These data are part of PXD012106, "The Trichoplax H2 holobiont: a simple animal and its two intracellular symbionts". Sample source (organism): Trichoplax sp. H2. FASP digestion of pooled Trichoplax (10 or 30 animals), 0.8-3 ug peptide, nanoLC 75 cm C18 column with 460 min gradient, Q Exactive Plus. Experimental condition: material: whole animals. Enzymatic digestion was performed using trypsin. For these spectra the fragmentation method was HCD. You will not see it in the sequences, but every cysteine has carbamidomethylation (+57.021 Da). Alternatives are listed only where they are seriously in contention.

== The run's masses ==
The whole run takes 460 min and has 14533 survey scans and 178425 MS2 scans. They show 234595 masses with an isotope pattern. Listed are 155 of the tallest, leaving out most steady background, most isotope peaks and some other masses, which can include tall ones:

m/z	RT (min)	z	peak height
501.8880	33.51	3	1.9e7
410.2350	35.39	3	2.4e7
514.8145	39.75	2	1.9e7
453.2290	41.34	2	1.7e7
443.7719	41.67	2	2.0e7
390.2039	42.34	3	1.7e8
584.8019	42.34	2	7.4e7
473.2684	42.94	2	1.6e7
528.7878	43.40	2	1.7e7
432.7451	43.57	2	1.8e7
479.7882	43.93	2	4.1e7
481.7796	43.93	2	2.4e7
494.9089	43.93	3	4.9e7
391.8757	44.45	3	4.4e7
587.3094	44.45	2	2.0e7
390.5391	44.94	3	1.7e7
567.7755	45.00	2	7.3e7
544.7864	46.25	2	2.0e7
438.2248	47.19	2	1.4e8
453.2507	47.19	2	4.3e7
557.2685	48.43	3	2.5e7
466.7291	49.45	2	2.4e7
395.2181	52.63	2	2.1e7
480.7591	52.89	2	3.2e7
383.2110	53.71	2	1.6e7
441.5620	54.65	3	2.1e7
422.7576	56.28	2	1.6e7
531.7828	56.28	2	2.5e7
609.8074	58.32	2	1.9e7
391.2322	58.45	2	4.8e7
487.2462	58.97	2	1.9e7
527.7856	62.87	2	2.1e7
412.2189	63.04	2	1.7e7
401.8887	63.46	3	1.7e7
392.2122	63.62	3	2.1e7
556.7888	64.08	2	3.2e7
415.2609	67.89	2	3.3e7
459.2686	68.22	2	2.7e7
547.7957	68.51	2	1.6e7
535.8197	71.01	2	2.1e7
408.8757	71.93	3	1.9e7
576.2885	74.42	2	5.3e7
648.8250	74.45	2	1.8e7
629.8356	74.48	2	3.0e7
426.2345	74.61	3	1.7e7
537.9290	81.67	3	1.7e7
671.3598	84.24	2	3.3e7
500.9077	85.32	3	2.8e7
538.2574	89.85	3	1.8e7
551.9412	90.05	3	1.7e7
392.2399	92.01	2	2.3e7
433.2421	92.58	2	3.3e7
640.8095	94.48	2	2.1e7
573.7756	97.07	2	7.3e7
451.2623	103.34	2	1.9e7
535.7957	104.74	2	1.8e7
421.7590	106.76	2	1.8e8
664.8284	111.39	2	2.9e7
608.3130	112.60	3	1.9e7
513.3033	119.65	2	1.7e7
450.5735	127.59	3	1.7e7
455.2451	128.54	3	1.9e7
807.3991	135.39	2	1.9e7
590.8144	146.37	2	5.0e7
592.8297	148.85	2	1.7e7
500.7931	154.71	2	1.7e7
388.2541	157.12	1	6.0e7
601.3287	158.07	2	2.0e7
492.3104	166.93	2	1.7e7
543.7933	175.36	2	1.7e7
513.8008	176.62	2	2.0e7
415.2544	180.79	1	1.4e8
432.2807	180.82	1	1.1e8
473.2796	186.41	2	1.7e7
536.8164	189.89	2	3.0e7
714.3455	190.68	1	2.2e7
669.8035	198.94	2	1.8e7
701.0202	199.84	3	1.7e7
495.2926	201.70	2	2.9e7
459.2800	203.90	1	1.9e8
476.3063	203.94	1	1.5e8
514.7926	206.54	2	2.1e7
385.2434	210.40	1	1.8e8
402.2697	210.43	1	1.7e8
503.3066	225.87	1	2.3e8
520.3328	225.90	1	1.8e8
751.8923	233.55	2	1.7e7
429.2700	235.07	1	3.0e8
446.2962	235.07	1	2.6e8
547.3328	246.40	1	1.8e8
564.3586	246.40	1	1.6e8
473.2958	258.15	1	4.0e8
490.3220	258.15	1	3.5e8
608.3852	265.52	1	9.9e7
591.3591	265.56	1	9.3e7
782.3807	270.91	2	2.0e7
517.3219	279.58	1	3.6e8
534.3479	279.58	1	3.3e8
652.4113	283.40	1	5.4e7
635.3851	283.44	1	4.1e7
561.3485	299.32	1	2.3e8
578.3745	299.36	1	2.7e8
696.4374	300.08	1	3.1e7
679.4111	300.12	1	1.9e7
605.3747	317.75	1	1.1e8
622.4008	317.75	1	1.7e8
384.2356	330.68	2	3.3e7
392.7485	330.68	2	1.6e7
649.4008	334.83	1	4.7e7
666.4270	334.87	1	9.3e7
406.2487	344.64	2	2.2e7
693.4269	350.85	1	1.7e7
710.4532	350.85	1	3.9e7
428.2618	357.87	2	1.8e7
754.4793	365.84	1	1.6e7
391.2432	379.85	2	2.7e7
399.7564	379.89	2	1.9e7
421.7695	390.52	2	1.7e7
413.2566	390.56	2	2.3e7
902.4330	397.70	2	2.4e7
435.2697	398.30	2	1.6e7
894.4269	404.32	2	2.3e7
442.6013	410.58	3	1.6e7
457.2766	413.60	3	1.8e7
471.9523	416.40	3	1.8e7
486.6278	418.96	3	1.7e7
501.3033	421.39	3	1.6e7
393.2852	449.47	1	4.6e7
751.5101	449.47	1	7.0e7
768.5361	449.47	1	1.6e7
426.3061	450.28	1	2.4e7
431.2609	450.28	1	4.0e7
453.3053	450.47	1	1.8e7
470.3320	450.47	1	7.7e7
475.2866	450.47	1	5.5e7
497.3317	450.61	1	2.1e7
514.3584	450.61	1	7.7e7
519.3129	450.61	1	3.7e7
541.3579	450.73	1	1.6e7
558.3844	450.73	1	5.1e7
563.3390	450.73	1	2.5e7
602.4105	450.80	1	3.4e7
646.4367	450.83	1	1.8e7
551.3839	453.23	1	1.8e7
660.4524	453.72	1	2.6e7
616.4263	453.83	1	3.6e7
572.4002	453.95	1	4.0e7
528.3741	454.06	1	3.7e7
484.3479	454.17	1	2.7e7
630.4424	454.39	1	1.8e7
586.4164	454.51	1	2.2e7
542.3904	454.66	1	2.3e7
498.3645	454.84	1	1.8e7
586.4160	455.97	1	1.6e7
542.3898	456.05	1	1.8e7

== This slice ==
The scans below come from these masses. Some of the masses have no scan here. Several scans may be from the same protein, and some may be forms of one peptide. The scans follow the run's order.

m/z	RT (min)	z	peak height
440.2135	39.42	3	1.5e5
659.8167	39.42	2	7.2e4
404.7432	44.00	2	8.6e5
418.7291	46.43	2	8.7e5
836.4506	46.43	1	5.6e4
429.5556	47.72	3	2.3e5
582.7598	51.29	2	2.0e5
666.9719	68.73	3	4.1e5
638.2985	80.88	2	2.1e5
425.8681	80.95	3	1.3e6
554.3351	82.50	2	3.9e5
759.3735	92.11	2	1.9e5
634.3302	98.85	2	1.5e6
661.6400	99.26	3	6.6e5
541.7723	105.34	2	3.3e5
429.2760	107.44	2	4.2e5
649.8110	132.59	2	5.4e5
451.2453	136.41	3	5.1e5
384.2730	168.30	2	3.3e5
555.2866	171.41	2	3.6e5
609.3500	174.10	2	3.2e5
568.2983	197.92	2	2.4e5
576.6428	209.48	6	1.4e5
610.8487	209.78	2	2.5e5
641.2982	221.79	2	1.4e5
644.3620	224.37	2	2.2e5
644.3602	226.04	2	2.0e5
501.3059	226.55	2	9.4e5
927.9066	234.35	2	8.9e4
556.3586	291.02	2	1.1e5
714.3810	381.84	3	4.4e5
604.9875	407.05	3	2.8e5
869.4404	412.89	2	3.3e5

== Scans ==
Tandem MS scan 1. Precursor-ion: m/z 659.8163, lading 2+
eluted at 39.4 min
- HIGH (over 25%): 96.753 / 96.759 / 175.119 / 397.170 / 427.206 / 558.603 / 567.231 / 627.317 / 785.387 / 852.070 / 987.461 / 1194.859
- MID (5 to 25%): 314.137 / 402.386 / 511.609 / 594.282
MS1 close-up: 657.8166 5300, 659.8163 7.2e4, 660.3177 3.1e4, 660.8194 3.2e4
Possible peptides:
#1 ETTTTSASLHDR (0.90)
Labelled peaks: 175.119 y1 | 314.137 b3-H2O | 427.206 y3 | 627.317 y5 | 785.387 y7

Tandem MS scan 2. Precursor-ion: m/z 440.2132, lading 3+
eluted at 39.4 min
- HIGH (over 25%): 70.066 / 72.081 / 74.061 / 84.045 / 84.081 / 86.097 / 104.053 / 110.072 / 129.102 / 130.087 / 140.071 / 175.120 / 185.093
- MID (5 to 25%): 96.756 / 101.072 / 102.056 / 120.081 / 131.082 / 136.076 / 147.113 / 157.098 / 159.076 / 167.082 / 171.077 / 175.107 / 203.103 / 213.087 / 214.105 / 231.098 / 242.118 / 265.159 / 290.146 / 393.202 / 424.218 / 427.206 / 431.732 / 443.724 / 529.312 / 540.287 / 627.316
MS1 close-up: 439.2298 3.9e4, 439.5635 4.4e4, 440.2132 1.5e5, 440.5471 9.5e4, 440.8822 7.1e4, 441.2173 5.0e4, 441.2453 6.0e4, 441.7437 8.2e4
The same neutral mass as scan 1, in a different charge state and at about the same time. Recurring here: scan 1's y1, y3 and y5.
Possible peptides:
#1 ETTTTSASLHDR (0.99)
Labelled peaks: 74.061 imm T | 84.045 imm E-H2O | 86.097 imm L/I | 102.056 a1 | 110.072 imm H | 175.120 y1 | 203.103 a2 | 213.087 b2-H2O | 214.105 y3²⁺ | 231.098 b2 | 290.146 y2 | 393.202 y7²⁺ | 427.206 y3 | 443.724 y8²⁺ | 540.287 y4 | 627.316 y5

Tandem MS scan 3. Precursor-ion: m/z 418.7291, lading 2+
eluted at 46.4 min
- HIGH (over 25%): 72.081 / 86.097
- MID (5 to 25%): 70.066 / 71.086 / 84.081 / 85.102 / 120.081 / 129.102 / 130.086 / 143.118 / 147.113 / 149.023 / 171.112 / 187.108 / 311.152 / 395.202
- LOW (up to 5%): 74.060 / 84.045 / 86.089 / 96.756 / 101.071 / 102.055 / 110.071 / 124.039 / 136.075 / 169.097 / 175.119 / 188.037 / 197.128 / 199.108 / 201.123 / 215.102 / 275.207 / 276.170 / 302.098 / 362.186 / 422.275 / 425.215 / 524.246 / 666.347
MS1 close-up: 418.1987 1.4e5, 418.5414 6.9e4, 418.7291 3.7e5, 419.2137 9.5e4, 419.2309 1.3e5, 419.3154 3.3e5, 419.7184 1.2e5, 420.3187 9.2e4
Possible peptides:
#1 LGDEFKK (0.98)
Labelled peaks: 84.045 imm E-H2O | 84.081 imm K-NH3 | 86.097 imm L/I | 102.055 imm E | 120.081 imm F | 129.102 y1-H2O | 130.086 y1-NH3 | 143.118 a2 | 147.113 y1 | 171.112 b2 | 275.207 y2 | 276.170 internal FK | 302.098 internal GDE | 362.186 y6²⁺ | 422.275 y3 | 666.347 y5

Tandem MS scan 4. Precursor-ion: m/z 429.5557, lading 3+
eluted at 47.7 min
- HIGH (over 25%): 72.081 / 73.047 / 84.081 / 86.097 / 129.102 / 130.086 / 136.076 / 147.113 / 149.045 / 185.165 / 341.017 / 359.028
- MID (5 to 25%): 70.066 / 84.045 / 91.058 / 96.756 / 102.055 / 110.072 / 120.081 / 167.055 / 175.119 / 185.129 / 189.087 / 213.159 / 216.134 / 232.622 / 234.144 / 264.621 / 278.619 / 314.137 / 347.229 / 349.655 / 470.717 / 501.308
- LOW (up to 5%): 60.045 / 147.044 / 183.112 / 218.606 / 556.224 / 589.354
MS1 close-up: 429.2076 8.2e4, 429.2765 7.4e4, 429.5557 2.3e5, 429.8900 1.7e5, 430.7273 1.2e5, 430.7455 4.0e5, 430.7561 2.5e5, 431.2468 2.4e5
Possible peptides:
#1 M[Oxidation]RDHAALELSK (0.99)
Labelled peaks: 60.045 imm S | 84.045 imm E-H2O | 84.081 imm K-NH3 | 86.097 imm L/I | 102.055 imm E | 110.072 imm H | 129.102 y1-H2O | 130.086 y1-NH3 | 147.113 y1 | 216.134 y2-H2O | 234.144 y2 | 278.619 b4²⁺ | 314.137 b5²⁺ | 347.229 y3 | 349.655 b6²⁺ | 470.717 b8²⁺ | 556.224 b4 | 589.354 y5

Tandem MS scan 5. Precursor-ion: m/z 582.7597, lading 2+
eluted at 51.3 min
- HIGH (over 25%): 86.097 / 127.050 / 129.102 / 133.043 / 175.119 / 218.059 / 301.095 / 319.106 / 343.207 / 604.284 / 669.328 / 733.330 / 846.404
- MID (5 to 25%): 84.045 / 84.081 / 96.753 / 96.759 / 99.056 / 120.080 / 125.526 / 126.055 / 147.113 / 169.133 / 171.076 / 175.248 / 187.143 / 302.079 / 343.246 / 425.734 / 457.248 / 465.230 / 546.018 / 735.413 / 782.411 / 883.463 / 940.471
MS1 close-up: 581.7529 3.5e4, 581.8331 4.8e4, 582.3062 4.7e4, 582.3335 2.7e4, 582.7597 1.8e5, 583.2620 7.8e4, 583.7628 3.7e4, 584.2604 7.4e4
Possible peptides:
#1 CGTLEM[Oxidation]NPAR (0.99)
Labelled peaks: 84.045 imm E-H2O | 86.097 imm L/I | 133.043 a1 | 175.119 y1 | 218.059 b2 | 301.095 b3-H2O | 319.106 b3 | 343.207 y3 | 457.248 y4 | 465.230 y8-H2O²⁺ | 604.284 y5 | 669.328 y6-CH4SO | 733.330 y6 | 782.411 y7-CH4SO | 846.404 y7 | 883.463 y8-CH4SO

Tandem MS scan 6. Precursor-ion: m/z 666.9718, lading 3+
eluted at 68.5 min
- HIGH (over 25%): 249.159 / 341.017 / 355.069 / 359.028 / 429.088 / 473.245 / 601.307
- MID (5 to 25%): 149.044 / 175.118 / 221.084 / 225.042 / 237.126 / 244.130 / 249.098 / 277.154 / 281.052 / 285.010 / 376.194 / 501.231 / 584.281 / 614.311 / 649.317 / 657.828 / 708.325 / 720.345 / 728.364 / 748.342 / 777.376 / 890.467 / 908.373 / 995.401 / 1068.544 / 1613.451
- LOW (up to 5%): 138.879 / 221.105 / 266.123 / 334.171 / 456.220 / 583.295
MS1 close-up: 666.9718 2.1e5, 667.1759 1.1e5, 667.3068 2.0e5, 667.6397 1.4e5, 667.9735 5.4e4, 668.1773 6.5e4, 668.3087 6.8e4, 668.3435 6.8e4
Possible peptides:
#1 YIKDEGALNSCM[Oxidation]QPSNR (0.99)
Labelled peaks: 175.118 y1 | 237.126 y4²⁺ | 244.130 internal KD | 249.159 a2 | 277.154 b2 | 376.194 y3 | 456.220 y4-NH3 | 473.245 y4 | 583.295 y5-H2O | 584.281 y5-NH3 | 601.307 y5 | 649.317 b5 | 748.342 y6 | 777.376 b7 | 890.467 b8 | 908.373 y7 | 995.401 y8

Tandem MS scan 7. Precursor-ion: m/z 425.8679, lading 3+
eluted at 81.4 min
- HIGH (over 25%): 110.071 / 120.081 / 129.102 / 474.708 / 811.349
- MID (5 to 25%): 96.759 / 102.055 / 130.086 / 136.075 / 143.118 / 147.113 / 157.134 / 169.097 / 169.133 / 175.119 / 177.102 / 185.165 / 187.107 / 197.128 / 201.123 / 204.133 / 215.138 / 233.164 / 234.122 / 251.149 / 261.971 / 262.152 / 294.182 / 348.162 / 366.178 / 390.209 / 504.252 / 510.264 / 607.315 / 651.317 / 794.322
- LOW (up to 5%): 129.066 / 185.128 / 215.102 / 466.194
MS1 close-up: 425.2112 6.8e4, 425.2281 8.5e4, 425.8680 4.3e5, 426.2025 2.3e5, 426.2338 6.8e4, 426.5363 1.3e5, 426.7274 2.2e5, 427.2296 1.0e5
Possible peptides:
#1 VDIHCFNQSR (0.99)
Labelled peaks: 110.071 imm H | 120.081 imm F | 175.119 y1 | 187.107 a2 | 215.102 b2 | 251.149 internal IH | 262.152 y2 | 366.178 internal DIH | 390.209 y3 | 466.194 y7-NH3²⁺ | 474.708 y7²⁺ | 504.252 y4 | 651.317 y5 | 794.322 y6-NH3 | 811.349 y6

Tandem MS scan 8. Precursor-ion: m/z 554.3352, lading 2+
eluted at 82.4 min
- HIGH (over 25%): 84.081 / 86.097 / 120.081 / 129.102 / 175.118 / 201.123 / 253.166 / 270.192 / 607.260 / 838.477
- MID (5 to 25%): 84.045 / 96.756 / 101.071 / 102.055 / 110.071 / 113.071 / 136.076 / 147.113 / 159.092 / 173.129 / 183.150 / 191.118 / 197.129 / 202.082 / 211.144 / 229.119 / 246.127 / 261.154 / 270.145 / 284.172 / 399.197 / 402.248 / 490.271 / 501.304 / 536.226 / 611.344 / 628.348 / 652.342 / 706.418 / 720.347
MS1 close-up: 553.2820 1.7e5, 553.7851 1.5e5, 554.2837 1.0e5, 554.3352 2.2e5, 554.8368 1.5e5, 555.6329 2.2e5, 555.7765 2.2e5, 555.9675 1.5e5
Possible peptides:
#1 IRPLPEGAVR (0.90)
Labelled peaks: 84.045 imm E-H2O | 86.097 imm L/I | 102.055 imm E | 175.118 y1 | 183.150 internal PL-CO | 211.144 internal PL | 253.166 b2-NH3 | 270.192 b2 | 402.248 y4 | 628.348 y6 | 706.418 b6 | 838.477 y8

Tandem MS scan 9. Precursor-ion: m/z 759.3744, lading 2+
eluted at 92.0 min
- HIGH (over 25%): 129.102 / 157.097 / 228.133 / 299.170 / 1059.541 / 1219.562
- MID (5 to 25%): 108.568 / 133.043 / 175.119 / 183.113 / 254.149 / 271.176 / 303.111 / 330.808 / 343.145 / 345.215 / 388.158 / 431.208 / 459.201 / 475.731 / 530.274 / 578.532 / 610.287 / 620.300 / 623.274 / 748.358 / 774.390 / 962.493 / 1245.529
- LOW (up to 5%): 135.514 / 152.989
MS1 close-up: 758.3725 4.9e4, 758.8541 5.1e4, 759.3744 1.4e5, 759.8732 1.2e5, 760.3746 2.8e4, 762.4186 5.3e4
Possible peptides:
#1 GVAACPTLQSQTER (0.99)
Labelled peaks: 129.102 a2 | 133.043 imm C(cam) | 157.097 b2 | 175.119 y1 | 228.133 b3 | 271.176 a4 | 299.170 b4 | 303.111 internal AAC | 431.208 a5 | 459.201 b5 | 530.274 y9²⁺ | 610.287 y10²⁺ | 620.300 y5 | 748.358 y6 | 962.493 y8 | 1059.541 y9 | 1219.562 y10

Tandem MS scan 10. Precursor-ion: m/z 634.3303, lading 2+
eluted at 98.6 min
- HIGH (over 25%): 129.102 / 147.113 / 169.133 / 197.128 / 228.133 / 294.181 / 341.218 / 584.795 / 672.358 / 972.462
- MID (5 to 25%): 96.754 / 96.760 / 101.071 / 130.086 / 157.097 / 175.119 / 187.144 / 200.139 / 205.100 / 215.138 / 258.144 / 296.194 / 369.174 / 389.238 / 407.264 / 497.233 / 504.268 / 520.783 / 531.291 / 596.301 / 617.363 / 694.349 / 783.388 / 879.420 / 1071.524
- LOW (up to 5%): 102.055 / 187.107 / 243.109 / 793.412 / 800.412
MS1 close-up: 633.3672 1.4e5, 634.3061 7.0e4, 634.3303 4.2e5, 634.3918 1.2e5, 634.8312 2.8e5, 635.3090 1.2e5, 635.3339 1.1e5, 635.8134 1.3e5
Possible peptides:
#1 VPVGDQPADIEK (0.99)
Labelled peaks: 101.071 imm Q | 102.055 imm E | 129.102 y1-H2O | 130.086 y1-NH3 | 147.113 y1 | 157.097 internal VG | 169.133 a2 | 197.128 b2 | 258.144 y2-H2O | 296.194 b3 | 369.174 internal PVGD | 389.238 y3 | 497.233 internal PVGDQ | 504.268 y4 | 584.795 y11²⁺ | 596.301 b6 | 672.358 y6 | 783.388 y7-NH3 | 800.412 y7 | 879.420 b9 | 972.462 y9 | 1071.524 y10

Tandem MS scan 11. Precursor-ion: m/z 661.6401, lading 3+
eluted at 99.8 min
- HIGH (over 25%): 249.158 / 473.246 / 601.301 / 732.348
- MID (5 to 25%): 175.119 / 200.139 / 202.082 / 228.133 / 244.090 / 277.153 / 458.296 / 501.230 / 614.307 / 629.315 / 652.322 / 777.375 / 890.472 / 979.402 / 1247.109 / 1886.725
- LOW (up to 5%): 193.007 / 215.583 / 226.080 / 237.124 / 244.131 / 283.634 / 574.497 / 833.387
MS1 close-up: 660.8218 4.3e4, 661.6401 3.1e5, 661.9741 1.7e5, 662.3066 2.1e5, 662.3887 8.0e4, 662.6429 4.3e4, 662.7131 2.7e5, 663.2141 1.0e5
Relative to scan 6, this peptide measures about 16.00 Da lighter. Recurring here: that scan's b2, b7, b8, y1, y4, y4²⁺ and y5. Shifted by that mass: scan 6's y6 to 732.348, y8 to 979.402.
Possible peptides:
#1 YIKDEGALNSCMQPSNR (0.99)
Labelled peaks: 175.119 y1 | 200.139 internal LN-CO | 202.082 internal NS | 228.133 internal LN | 237.124 y4²⁺ | 249.158 a2 | 277.153 b2 | 473.246 y4 | 601.301 y5 | 732.348 y6 | 777.375 b7 | 890.472 b8 | 979.402 y8

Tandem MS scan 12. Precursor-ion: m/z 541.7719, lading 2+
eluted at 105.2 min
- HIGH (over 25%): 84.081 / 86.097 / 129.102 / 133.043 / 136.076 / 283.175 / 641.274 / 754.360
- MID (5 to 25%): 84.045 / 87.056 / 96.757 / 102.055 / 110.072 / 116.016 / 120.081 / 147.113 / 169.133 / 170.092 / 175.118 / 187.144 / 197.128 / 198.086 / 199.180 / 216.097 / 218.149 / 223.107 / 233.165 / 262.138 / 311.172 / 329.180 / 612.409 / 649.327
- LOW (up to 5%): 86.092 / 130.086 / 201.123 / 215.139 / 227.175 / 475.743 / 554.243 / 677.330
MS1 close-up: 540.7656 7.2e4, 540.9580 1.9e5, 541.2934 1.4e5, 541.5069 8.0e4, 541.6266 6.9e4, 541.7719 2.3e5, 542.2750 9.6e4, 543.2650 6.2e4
Possible peptides:
#1 GGTLISYEDK (0.99)
Labelled peaks: 84.045 imm E-H2O | 84.081 imm K-NH3 | 86.097 imm L/I | 87.056 a2 | 102.055 imm E | 129.102 y1-H2O | 130.086 y1-NH3 | 136.076 imm Y | 147.113 y1 | 187.144 internal TL-CO | 197.128 internal TL-H2O | 198.086 b3-H2O | 199.180 internal LI-CO | 201.123 internal IS | 215.139 internal TL | 216.097 b3 | 227.175 internal LI | 262.138 y2 | 311.172 b4-H2O | 329.180 b4 | 475.743 y8-H2O²⁺ | 554.243 y4 | 641.274 y5 | 754.360 y6

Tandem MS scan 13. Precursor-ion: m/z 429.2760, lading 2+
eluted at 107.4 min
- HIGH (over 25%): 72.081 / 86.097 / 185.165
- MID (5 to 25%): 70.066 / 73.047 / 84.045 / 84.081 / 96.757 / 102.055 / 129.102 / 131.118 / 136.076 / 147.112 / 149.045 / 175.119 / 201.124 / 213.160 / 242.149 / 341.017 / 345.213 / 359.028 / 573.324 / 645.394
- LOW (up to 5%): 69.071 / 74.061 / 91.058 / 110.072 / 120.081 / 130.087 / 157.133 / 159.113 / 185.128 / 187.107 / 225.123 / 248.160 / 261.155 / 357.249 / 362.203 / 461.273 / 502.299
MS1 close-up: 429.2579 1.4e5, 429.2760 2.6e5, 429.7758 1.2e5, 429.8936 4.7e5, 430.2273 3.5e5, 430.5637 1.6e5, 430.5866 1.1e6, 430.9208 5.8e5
Possible peptides:
#1 VIALVNTK (0.99)
Labelled peaks: 72.081 imm V | 74.061 imm T | 84.081 imm K-NH3 | 86.097 imm L/I | 129.102 y1-H2O | 130.087 y1-NH3 | 147.112 y1 | 157.133 internal IA-CO | 185.128 internal IA | 185.165 a2 | 213.160 b2 | 248.160 y2 | 362.203 y3 | 461.273 y4 | 645.394 y6

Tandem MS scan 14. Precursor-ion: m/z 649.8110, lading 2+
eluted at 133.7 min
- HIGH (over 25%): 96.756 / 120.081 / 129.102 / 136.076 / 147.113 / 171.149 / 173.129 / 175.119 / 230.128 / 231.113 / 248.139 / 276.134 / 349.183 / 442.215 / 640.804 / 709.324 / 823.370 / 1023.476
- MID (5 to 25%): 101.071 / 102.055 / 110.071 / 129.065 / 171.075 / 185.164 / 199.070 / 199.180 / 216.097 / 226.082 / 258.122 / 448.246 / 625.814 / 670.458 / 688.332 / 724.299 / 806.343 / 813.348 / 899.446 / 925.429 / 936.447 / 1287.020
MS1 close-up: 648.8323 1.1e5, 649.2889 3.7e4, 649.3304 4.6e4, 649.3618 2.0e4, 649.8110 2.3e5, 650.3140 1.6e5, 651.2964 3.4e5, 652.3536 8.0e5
Possible peptides:
#1 QFSLNTCVSSR (0.99)
Labelled peaks: 101.071 a1 | 120.081 imm F | 175.119 y1 | 216.097 internal NT | 248.139 a2 | 258.122 b2-H2O | 276.134 b2 | 349.183 y3 | 448.246 y4 | 640.804 parent-H2O²⁺ | 709.324 y6 | 806.343 y7-NH3 | 823.370 y7 | 936.447 y8 | 1023.476 y9

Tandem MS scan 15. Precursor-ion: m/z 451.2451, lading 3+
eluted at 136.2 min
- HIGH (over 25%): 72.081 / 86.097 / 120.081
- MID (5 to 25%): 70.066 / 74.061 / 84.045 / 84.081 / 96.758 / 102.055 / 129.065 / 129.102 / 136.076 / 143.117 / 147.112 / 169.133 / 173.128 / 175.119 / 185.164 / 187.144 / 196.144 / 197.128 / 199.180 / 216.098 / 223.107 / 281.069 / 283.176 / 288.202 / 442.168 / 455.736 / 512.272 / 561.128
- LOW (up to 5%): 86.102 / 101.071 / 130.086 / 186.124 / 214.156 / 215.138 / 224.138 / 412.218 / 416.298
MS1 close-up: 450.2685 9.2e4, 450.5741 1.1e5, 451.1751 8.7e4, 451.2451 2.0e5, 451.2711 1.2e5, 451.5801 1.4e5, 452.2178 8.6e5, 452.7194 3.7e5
Possible peptides:
#1 GGTLISYEDKLR (0.99)
Labelled peaks: 74.061 imm T | 84.045 imm E-H2O | 84.081 imm K-NH3 | 86.097 imm L/I | 102.055 imm E | 136.076 imm Y | 175.119 y1 | 216.098 b3 | 288.202 y2 | 412.218 y6²⁺ | 416.298 y3 | 455.736 y7²⁺ | 512.272 y8²⁺

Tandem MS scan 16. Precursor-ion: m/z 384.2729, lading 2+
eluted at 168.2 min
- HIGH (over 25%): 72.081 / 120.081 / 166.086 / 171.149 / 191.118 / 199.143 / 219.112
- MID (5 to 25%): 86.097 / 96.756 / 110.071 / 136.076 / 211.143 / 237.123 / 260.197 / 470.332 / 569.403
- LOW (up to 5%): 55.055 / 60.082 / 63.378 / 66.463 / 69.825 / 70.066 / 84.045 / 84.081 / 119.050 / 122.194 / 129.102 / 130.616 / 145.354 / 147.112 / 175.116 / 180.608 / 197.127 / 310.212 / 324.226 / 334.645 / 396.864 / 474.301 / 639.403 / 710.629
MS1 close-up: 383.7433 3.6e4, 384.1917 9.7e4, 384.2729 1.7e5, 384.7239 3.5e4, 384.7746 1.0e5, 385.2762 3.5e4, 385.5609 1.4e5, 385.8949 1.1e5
Possible peptides:
#1 VVVPLIK (0.90)
Labelled peaks: 70.066 imm P | 72.081 imm V | 84.081 imm K-NH3 | 86.097 imm L/I | 129.102 y1-H2O | 147.112 y1 | 171.149 a2 | 197.127 internal VP | 199.143 b2 | 211.143 internal PL | 260.197 y2 | 310.212 internal VPL | 324.226 internal PLI | 470.332 y4 | 569.403 y5

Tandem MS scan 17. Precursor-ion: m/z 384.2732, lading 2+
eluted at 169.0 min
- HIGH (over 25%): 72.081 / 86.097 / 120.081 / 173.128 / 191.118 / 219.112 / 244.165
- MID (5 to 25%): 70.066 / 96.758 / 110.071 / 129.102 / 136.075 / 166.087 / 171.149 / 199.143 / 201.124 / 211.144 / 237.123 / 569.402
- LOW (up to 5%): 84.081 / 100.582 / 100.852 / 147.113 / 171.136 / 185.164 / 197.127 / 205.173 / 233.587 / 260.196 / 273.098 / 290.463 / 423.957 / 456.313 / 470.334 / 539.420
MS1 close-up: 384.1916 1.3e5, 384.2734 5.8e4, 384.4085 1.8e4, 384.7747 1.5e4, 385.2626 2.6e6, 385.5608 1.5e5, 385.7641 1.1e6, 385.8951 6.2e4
The same precursor as scan 16. Recurring here: that scan's b2, y1, y2, y4 and y5.
Possible peptides:
#1 VVVPLIK (0.95)
Labelled peaks: 70.066 imm P | 72.081 imm V | 84.081 imm K-NH3 | 86.097 imm L/I | 129.102 y1-H2O | 147.113 y1 | 171.149 a2 | 199.143 b2 | 260.196 y2 | 470.334 y4 | 569.402 y5

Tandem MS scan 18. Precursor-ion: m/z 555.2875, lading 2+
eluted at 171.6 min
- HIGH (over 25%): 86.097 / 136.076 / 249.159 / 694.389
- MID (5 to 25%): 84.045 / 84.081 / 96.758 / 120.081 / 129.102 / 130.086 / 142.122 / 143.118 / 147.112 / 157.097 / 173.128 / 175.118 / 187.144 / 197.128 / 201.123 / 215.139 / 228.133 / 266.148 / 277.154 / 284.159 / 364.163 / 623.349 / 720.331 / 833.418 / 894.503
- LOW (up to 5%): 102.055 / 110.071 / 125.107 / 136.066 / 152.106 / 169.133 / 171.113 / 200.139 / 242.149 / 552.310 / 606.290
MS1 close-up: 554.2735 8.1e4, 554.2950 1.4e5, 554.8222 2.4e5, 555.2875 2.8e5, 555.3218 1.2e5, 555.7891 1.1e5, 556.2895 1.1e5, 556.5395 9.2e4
Possible peptides:
#1 YLLNLEGCK (0.99)
Labelled peaks: 84.045 imm E-H2O | 84.081 imm K-NH3 | 86.097 imm L/I | 102.055 imm E | 129.102 y1-H2O | 130.086 y1-NH3 | 136.076 imm Y | 147.112 y1 | 200.139 internal LN-CO | 228.133 internal LN | 249.159 a2 | 277.154 b2 | 364.163 y3 | 606.290 y5 | 720.331 y6 | 833.418 y7
Probable second peptide in the scan: LTSLAATIYR [z=2] - 175.118 y1 | 215.139 b2 | 552.310 y4 | 623.349 y5 | 694.389 y6 | 894.503 y8

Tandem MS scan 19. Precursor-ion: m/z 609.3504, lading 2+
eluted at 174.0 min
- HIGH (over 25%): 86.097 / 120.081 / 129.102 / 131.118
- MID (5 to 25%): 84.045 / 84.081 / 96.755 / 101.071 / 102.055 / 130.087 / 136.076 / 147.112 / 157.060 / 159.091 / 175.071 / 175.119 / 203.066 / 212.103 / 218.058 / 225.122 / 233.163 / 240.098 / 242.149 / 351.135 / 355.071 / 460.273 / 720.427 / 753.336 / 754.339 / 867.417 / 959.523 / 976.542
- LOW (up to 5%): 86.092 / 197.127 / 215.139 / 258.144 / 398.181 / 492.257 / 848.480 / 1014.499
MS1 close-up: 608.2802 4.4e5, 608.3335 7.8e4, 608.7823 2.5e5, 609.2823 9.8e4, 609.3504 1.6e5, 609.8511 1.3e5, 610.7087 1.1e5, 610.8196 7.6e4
Possible peptides:
#1 LQQQFLALEK (0.99)
Labelled peaks: 84.045 imm E-H2O | 84.081 imm K-NH3 | 86.097 imm L/I | 101.071 imm Q | 102.055 imm E | 120.081 imm F | 129.102 y1-H2O | 130.087 y1-NH3 | 147.112 y1 | 225.122 b2-NH3 | 242.149 b2 | 258.144 y2-H2O | 460.273 y4 | 720.427 y6 | 848.480 y7 | 959.523 y8-NH3 | 976.542 y8

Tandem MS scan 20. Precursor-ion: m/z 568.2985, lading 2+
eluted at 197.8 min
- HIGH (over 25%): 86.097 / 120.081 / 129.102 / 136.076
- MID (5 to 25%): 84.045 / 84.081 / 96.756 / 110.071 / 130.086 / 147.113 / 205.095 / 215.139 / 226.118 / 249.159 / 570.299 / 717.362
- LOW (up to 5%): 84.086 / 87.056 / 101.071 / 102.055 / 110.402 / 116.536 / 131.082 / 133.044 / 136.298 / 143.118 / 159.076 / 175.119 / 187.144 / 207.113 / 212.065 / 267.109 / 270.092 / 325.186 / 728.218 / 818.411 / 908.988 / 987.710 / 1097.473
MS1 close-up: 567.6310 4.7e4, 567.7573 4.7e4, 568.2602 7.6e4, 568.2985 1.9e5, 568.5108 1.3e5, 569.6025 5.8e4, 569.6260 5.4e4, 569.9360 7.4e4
Possible peptides:
#1 FGLTFGSPGPR (0.99)
Labelled peaks: 86.097 imm L/I | 120.081 imm F | 175.119 y1 | 187.144 internal LT-CO | 205.095 b2 | 215.139 internal LT | 570.299 y6 | 717.362 y7 | 818.411 y8

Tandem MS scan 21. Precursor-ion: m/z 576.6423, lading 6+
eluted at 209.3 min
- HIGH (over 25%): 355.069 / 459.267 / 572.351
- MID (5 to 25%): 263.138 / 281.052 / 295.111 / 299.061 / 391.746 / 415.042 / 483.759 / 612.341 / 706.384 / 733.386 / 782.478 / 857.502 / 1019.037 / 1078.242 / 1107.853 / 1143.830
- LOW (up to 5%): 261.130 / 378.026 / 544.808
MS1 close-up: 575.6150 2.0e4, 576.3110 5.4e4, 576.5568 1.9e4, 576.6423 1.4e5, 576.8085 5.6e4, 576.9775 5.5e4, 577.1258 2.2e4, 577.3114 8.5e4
Possible peptides: none found

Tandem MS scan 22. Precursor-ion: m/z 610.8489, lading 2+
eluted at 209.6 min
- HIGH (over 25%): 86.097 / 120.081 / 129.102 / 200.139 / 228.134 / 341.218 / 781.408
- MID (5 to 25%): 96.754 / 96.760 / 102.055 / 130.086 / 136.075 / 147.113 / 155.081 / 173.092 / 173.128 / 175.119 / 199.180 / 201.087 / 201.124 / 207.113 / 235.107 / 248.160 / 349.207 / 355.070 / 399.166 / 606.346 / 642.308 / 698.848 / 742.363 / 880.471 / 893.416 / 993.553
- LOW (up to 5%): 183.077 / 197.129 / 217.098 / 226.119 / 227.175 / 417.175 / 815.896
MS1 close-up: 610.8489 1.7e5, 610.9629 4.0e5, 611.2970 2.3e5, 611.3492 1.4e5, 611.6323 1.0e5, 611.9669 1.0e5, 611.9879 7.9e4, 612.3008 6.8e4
Possible peptides:
#1 NILVPTFTTSK (0.90)
Labelled peaks: 86.097 imm L/I | 120.081 imm F | 129.102 y1-H2O | 130.086 y1-NH3 | 147.113 y1 | 197.129 internal VP | 199.180 internal IL-CO | 200.139 a2 | 227.175 internal IL | 228.134 b2 | 341.218 b3 | 781.408 y7 | 880.471 y8 | 993.553 y9

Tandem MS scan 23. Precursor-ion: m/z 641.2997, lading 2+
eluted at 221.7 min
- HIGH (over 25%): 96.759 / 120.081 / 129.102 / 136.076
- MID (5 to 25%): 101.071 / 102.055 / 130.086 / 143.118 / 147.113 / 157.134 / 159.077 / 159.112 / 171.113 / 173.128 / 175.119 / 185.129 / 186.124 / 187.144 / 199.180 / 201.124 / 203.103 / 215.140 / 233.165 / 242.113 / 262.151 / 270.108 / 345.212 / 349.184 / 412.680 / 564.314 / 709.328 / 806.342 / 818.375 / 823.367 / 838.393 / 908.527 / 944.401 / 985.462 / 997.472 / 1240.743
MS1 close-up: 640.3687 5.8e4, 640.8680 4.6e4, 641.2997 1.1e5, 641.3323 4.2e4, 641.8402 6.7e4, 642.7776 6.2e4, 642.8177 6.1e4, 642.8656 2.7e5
Compared with scan 14, this peptide measures about 17.02 Da lighter. Recurring here: that scan's y1, y3, y6 and y7.
Possible peptides:
#1 [Gln->pyro-Glu]-QFSLNTCVSSR (0.99)
Labelled peaks: 101.071 imm Q | 120.081 imm F | 175.119 y1 | 262.151 y2 | 349.184 y3 | 709.328 y6 | 806.342 y7-NH3 | 823.367 y7

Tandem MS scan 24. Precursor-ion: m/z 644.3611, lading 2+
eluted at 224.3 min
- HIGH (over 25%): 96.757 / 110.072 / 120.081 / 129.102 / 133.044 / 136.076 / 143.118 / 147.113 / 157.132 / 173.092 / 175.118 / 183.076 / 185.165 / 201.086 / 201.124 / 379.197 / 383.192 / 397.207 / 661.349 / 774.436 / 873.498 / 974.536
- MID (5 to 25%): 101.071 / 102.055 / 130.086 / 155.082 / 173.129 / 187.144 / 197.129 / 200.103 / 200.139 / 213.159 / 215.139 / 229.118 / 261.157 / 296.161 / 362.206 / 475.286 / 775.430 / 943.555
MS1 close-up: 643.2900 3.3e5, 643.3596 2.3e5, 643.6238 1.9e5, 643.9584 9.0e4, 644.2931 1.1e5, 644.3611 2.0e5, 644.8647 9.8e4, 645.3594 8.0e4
Possible peptides:
#1 EALTVIADITNK (0.99)
Labelled peaks: 102.055 a1 | 129.102 y1-H2O | 130.086 y1-NH3 | 147.113 y1 | 173.092 a2 | 173.129 internal TV-CO | 183.076 b2-H2O | 185.165 internal VI-CO | 187.144 internal LT-CO | 197.129 internal LT-H2O | 201.086 b2 | 201.124 internal TV | 213.159 internal VI | 215.139 internal LT | 229.118 internal DI | 261.157 y2 | 296.161 b3-H2O | 362.206 y3 | 397.207 b4-H2O | 475.286 y4 | 661.349 y6 | 774.436 y7 | 873.498 y8 | 974.536 y9

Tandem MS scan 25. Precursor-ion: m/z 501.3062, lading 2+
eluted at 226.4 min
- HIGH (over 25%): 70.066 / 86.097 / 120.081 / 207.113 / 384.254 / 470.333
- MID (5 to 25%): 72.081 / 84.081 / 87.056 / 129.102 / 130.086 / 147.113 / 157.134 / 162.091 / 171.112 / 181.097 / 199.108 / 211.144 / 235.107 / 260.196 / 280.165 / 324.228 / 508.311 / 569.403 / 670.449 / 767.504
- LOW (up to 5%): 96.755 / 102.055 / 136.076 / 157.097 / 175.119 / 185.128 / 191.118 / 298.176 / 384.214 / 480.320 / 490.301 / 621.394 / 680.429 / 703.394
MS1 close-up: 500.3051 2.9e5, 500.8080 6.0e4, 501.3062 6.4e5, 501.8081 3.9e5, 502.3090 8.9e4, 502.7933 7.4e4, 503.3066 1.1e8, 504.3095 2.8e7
Possible peptides:
#1 SFPTVPLIK (0.99)
Labelled peaks: 70.066 imm P | 72.081 imm V | 84.081 imm K-NH3 | 86.097 imm L/I | 120.081 imm F | 129.102 y1-H2O | 130.086 y1-NH3 | 147.113 y1 | 171.112 internal PT-CO | 181.097 internal PT-H2O | 199.108 internal PT | 207.113 a2 | 211.144 internal PL | 235.107 b2 | 260.196 y2 | 280.165 internal PTV-H2O | 298.176 internal PTV | 324.228 internal PLI | 384.254 y7²⁺ | 470.333 y4 | 508.311 internal PTVPL | 569.403 y5 | 621.394 internal PTVPLI | 670.449 y6 | 767.504 y7

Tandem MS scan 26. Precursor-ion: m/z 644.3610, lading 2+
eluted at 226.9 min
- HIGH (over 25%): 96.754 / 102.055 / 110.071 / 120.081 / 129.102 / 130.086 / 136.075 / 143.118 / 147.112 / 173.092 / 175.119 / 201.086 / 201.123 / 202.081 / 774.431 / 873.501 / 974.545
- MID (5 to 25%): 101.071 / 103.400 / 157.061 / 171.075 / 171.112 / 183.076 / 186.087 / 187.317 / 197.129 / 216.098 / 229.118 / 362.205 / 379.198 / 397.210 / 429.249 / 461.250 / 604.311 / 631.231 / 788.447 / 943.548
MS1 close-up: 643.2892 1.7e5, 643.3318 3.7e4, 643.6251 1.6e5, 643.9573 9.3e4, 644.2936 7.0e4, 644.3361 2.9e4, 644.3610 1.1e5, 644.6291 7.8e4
Same precursor as scan 24, but 3 min later. The peaks in common include that scan's b2, y1, y3, y7, y8 and y9.
Possible peptides:
#1 EALTVIADITNK (0.99)
Labelled peaks: 102.055 a1 | 129.102 y1-H2O | 130.086 y1-NH3 | 147.112 y1 | 173.092 a2 | 183.076 b2-H2O | 201.086 b2 | 362.205 y3 | 397.210 b4-H2O | 774.431 y7 | 873.501 y8 | 974.545 y9

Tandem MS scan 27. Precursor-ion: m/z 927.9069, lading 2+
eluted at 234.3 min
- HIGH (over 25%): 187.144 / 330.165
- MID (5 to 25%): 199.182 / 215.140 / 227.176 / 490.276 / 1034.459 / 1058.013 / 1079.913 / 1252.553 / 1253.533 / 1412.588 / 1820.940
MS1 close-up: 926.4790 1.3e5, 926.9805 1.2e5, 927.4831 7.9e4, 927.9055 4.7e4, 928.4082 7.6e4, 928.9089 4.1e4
Possible peptides:
#1 TLDLCASSDEDLDSWK (0.90)
Labelled peaks: 187.144 a2 | 215.140 b2 | 330.165 b3 | 1252.553 y11 | 1412.588 y12

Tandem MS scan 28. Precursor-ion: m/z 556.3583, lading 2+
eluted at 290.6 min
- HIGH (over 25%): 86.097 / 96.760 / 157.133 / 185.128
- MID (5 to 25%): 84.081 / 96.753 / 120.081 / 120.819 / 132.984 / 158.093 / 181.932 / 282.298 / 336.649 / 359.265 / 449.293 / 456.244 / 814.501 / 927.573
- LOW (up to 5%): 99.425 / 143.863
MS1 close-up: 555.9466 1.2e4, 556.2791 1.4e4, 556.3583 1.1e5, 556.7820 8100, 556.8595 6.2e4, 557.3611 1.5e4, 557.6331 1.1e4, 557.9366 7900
Possible peptides:
#1 ALLDQLVVLK (0.90)
Labelled peaks: 84.081 imm K-NH3 | 86.097 imm L/I | 157.133 a2 | 185.128 b2 | 359.265 y3 | 456.244 internal DQLV | 814.501 y7 | 927.573 y8

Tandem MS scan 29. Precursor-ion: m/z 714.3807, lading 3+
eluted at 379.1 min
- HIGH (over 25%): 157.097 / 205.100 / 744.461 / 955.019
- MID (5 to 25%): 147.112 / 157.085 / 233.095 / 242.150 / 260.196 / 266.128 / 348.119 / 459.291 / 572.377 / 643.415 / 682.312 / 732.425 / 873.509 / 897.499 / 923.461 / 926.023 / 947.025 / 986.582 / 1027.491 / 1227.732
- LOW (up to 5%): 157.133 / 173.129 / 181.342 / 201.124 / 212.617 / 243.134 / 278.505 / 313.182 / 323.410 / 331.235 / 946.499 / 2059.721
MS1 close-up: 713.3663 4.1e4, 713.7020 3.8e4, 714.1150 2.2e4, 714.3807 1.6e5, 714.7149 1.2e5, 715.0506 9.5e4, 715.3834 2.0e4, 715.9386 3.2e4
Possible peptides:
#1 TMDTTGAHVIQLETAIGAAIK (0.99)
Labelled peaks: 147.112 y1 | 205.100 a2 | 233.095 b2 | 242.150 internal IQ | 243.134 internal LE | 260.196 y2 | 331.235 y3 | 348.119 b3 | 459.291 y5 | 572.377 y6 | 643.415 y7 | 732.425 y14²⁺ | 744.461 y8 | 873.509 y9 | 897.499 y18²⁺ | 946.499 y19-NH3²⁺ | 955.019 y19²⁺ | 986.582 y10 | 1027.491 b10 | 1227.732 y12

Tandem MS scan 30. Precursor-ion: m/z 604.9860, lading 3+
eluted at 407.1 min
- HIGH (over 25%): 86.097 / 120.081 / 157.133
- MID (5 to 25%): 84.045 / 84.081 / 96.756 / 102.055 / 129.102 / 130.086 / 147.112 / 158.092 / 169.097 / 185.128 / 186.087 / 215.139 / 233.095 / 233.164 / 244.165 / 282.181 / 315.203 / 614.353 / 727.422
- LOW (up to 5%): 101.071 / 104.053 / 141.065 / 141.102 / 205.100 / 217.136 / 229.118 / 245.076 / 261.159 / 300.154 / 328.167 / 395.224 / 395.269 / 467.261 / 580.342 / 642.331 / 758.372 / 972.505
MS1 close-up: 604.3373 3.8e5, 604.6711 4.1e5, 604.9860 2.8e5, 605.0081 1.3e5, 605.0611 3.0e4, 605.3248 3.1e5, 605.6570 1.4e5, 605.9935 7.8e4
Possible peptides:
#1 ALLTMIQQFEKDFTK (0.90)
Labelled peaks: 84.045 imm E-H2O | 84.081 imm K-NH3 | 86.097 imm L/I | 101.071 imm Q | 102.055 imm E | 104.053 imm M | 120.081 imm F | 129.102 y1-H2O | 130.086 y1-NH3 | 147.112 y1 | 157.133 a2 | 185.128 b2 | 205.100 internal TM-CO | 215.139 internal LT | 233.095 internal TM | 395.224 y3 | 642.331 y10²⁺ | 758.372 y12²⁺

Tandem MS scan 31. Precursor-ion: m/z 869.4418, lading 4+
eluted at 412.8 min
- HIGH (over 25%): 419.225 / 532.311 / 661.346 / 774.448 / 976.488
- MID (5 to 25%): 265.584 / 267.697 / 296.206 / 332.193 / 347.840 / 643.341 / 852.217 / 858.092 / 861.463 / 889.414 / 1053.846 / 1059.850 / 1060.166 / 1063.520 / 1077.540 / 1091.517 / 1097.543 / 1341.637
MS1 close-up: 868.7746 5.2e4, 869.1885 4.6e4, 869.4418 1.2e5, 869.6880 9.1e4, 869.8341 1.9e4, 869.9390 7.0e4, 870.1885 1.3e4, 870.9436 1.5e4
Possible peptides:
#1 ALLTMIQQFEKDFTKDIEGSTTDSLELSGGAK via the M+1 peak (0.90)
Labelled peaks: 332.193 y4 | 419.225 y5 | 532.311 y6 | 643.341 y7-H2O | 661.346 y7 | 774.448 y8 | 861.463 y9 | 976.488 y10 | 1077.540 y11 | 1341.637 b24-H2O²⁺

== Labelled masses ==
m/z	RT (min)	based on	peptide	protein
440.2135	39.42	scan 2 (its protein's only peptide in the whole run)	ETTTTSASLHDR	dolichyl-phosphate-mannose--protein mannosyltransferase (B3RNY9) (rests on one peptide)
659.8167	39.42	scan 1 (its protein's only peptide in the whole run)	ETTTTSASLHDR	dolichyl-phosphate-mannose--protein mannosyltransferase (B3RNY9) (rests on one peptide)
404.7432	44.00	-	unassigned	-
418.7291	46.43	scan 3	LGDEFKK	UTP--glucose-1-phosphate uridylyltransferase (B3SAK4)
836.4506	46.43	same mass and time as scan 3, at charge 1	LGDEFKK	UTP--glucose-1-phosphate uridylyltransferase (B3SAK4)
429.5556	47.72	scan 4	M[Oxidation]RDHAALELSK	Tropomodulin (B3RI12)
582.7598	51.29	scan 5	CGTLEM[Oxidation]NPAR	UTP--glucose-1-phosphate uridylyltransferase (B3SAK4)
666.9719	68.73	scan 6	YIKDEGALNSCM[Oxidation]QPSNR	FZ domain-containing protein (B3SAP9)
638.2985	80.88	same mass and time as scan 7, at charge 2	VDIHCFNQSR	UTP--glucose-1-phosphate uridylyltransferase (B3SAK4)
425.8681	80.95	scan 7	VDIHCFNQSR	UTP--glucose-1-phosphate uridylyltransferase (B3SAK4)
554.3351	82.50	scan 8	IRPLPEGAVR	UTP--glucose-1-phosphate uridylyltransferase (B3SAK4)
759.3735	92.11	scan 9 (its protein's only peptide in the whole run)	GVAACPTLQSQTER	Leucine carboxyl methyltransferase 1 (B3RN30) (rests on one peptide)
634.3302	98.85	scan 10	VPVGDQPADIEK	dynamin GTPase (B3RPC4)
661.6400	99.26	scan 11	YIKDEGALNSCMQPSNR	FZ domain-containing protein (B3SAP9)
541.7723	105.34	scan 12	GGTLISYEDK	UTP--glucose-1-phosphate uridylyltransferase (B3SAK4)
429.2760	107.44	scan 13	VIALVNTK	Tropomodulin (B3RI12)
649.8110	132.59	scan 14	QFSLNTCVSSR	FZ domain-containing protein (B3SAP9)
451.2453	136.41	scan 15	GGTLISYEDKLR	UTP--glucose-1-phosphate uridylyltransferase (B3SAK4)
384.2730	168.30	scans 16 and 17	VVVPLIK	Cytochrome P450 (B3RXH2)
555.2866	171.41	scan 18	YLLNLEGCK	dynamin GTPase (B3RPC4)
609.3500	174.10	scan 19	LQQQFLALEK	dynamin GTPase (B3RPC4)
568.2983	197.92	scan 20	FGLTFGSPGPR	Tropomodulin (B3RI12)
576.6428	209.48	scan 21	unassigned	-
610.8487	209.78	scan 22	NILVPTFTTSK	Cytochrome P450 (B3RXH2)
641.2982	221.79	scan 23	[Gln->pyro-Glu]-QFSLNTCVSSR	FZ domain-containing protein (B3SAP9)
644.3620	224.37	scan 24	EALTVIADITNK	dynamin GTPase (B3RPC4)
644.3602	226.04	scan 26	EALTVIADITNK	dynamin GTPase (B3RPC4)
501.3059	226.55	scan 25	SFPTVPLIK	UTP--glucose-1-phosphate uridylyltransferase (B3SAK4)
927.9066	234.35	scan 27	TLDLCASSDEDLDSWK	dynamin GTPase (B3RPC4)
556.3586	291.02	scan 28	ALLDQLVVLK	UTP--glucose-1-phosphate uridylyltransferase (B3SAK4)
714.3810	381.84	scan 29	TMDTTGAHVIQLETAIGAAIK	UTP--glucose-1-phosphate uridylyltransferase (B3SAK4)
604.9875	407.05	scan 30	ALLTMIQQFEKDFTK	dynamin GTPase (B3RPC4)
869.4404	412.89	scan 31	ALLTMIQQFEKDFTKDIEGSTTDSLELSGGAK via the M+1 peak	dynamin GTPase (B3RPC4)

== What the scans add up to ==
- Scans 3, 5, 7, 8, 12, 15, 25, 28 and 29: 9 peptides of UTP--glucose-1-phosphate uridylyltransferase (TRIADDRAFT_32175, B3SAK4, Trichoplax adhaerens). These scans cover residues 68-77, 92-101, 172-181, 278-289, 344-364 and 400-425 of its 495 residues.
- Scans 4, 13 and 20: 3 peptides of Tropomodulin (TRIADDRAFT_49736, B3RI12, Trichoplax adhaerens). These scans cover residues 188-206 and 275-285 of its 309 residues.
- Scans 6, 11, 14 and 23: 2 peptides of FZ domain-containing protein (TRIADDRAFT_61336, B3SAP9, Trichoplax adhaerens). These scans cover residues 36-52 and 153-163 of its 296 residues.
- Scans 10, 18, 19, 24, 26, 27, 30 and 31: 7 peptides of dynamin GTPase (TRIADDRAFT_53484, B3RPC4, Trichoplax adhaerens). These scans cover residues 144-155, 301-310, 329-360, 558-566, 598-613 and 713-724 of its 803 residues.
- Scans 16, 17 and 22: 2 peptides of Cytochrome P450 (TRIADDRAFT_56208, B3RXH2, Trichoplax adhaerens). These scans cover residues 112-122 and 125-131 of its 477 residues.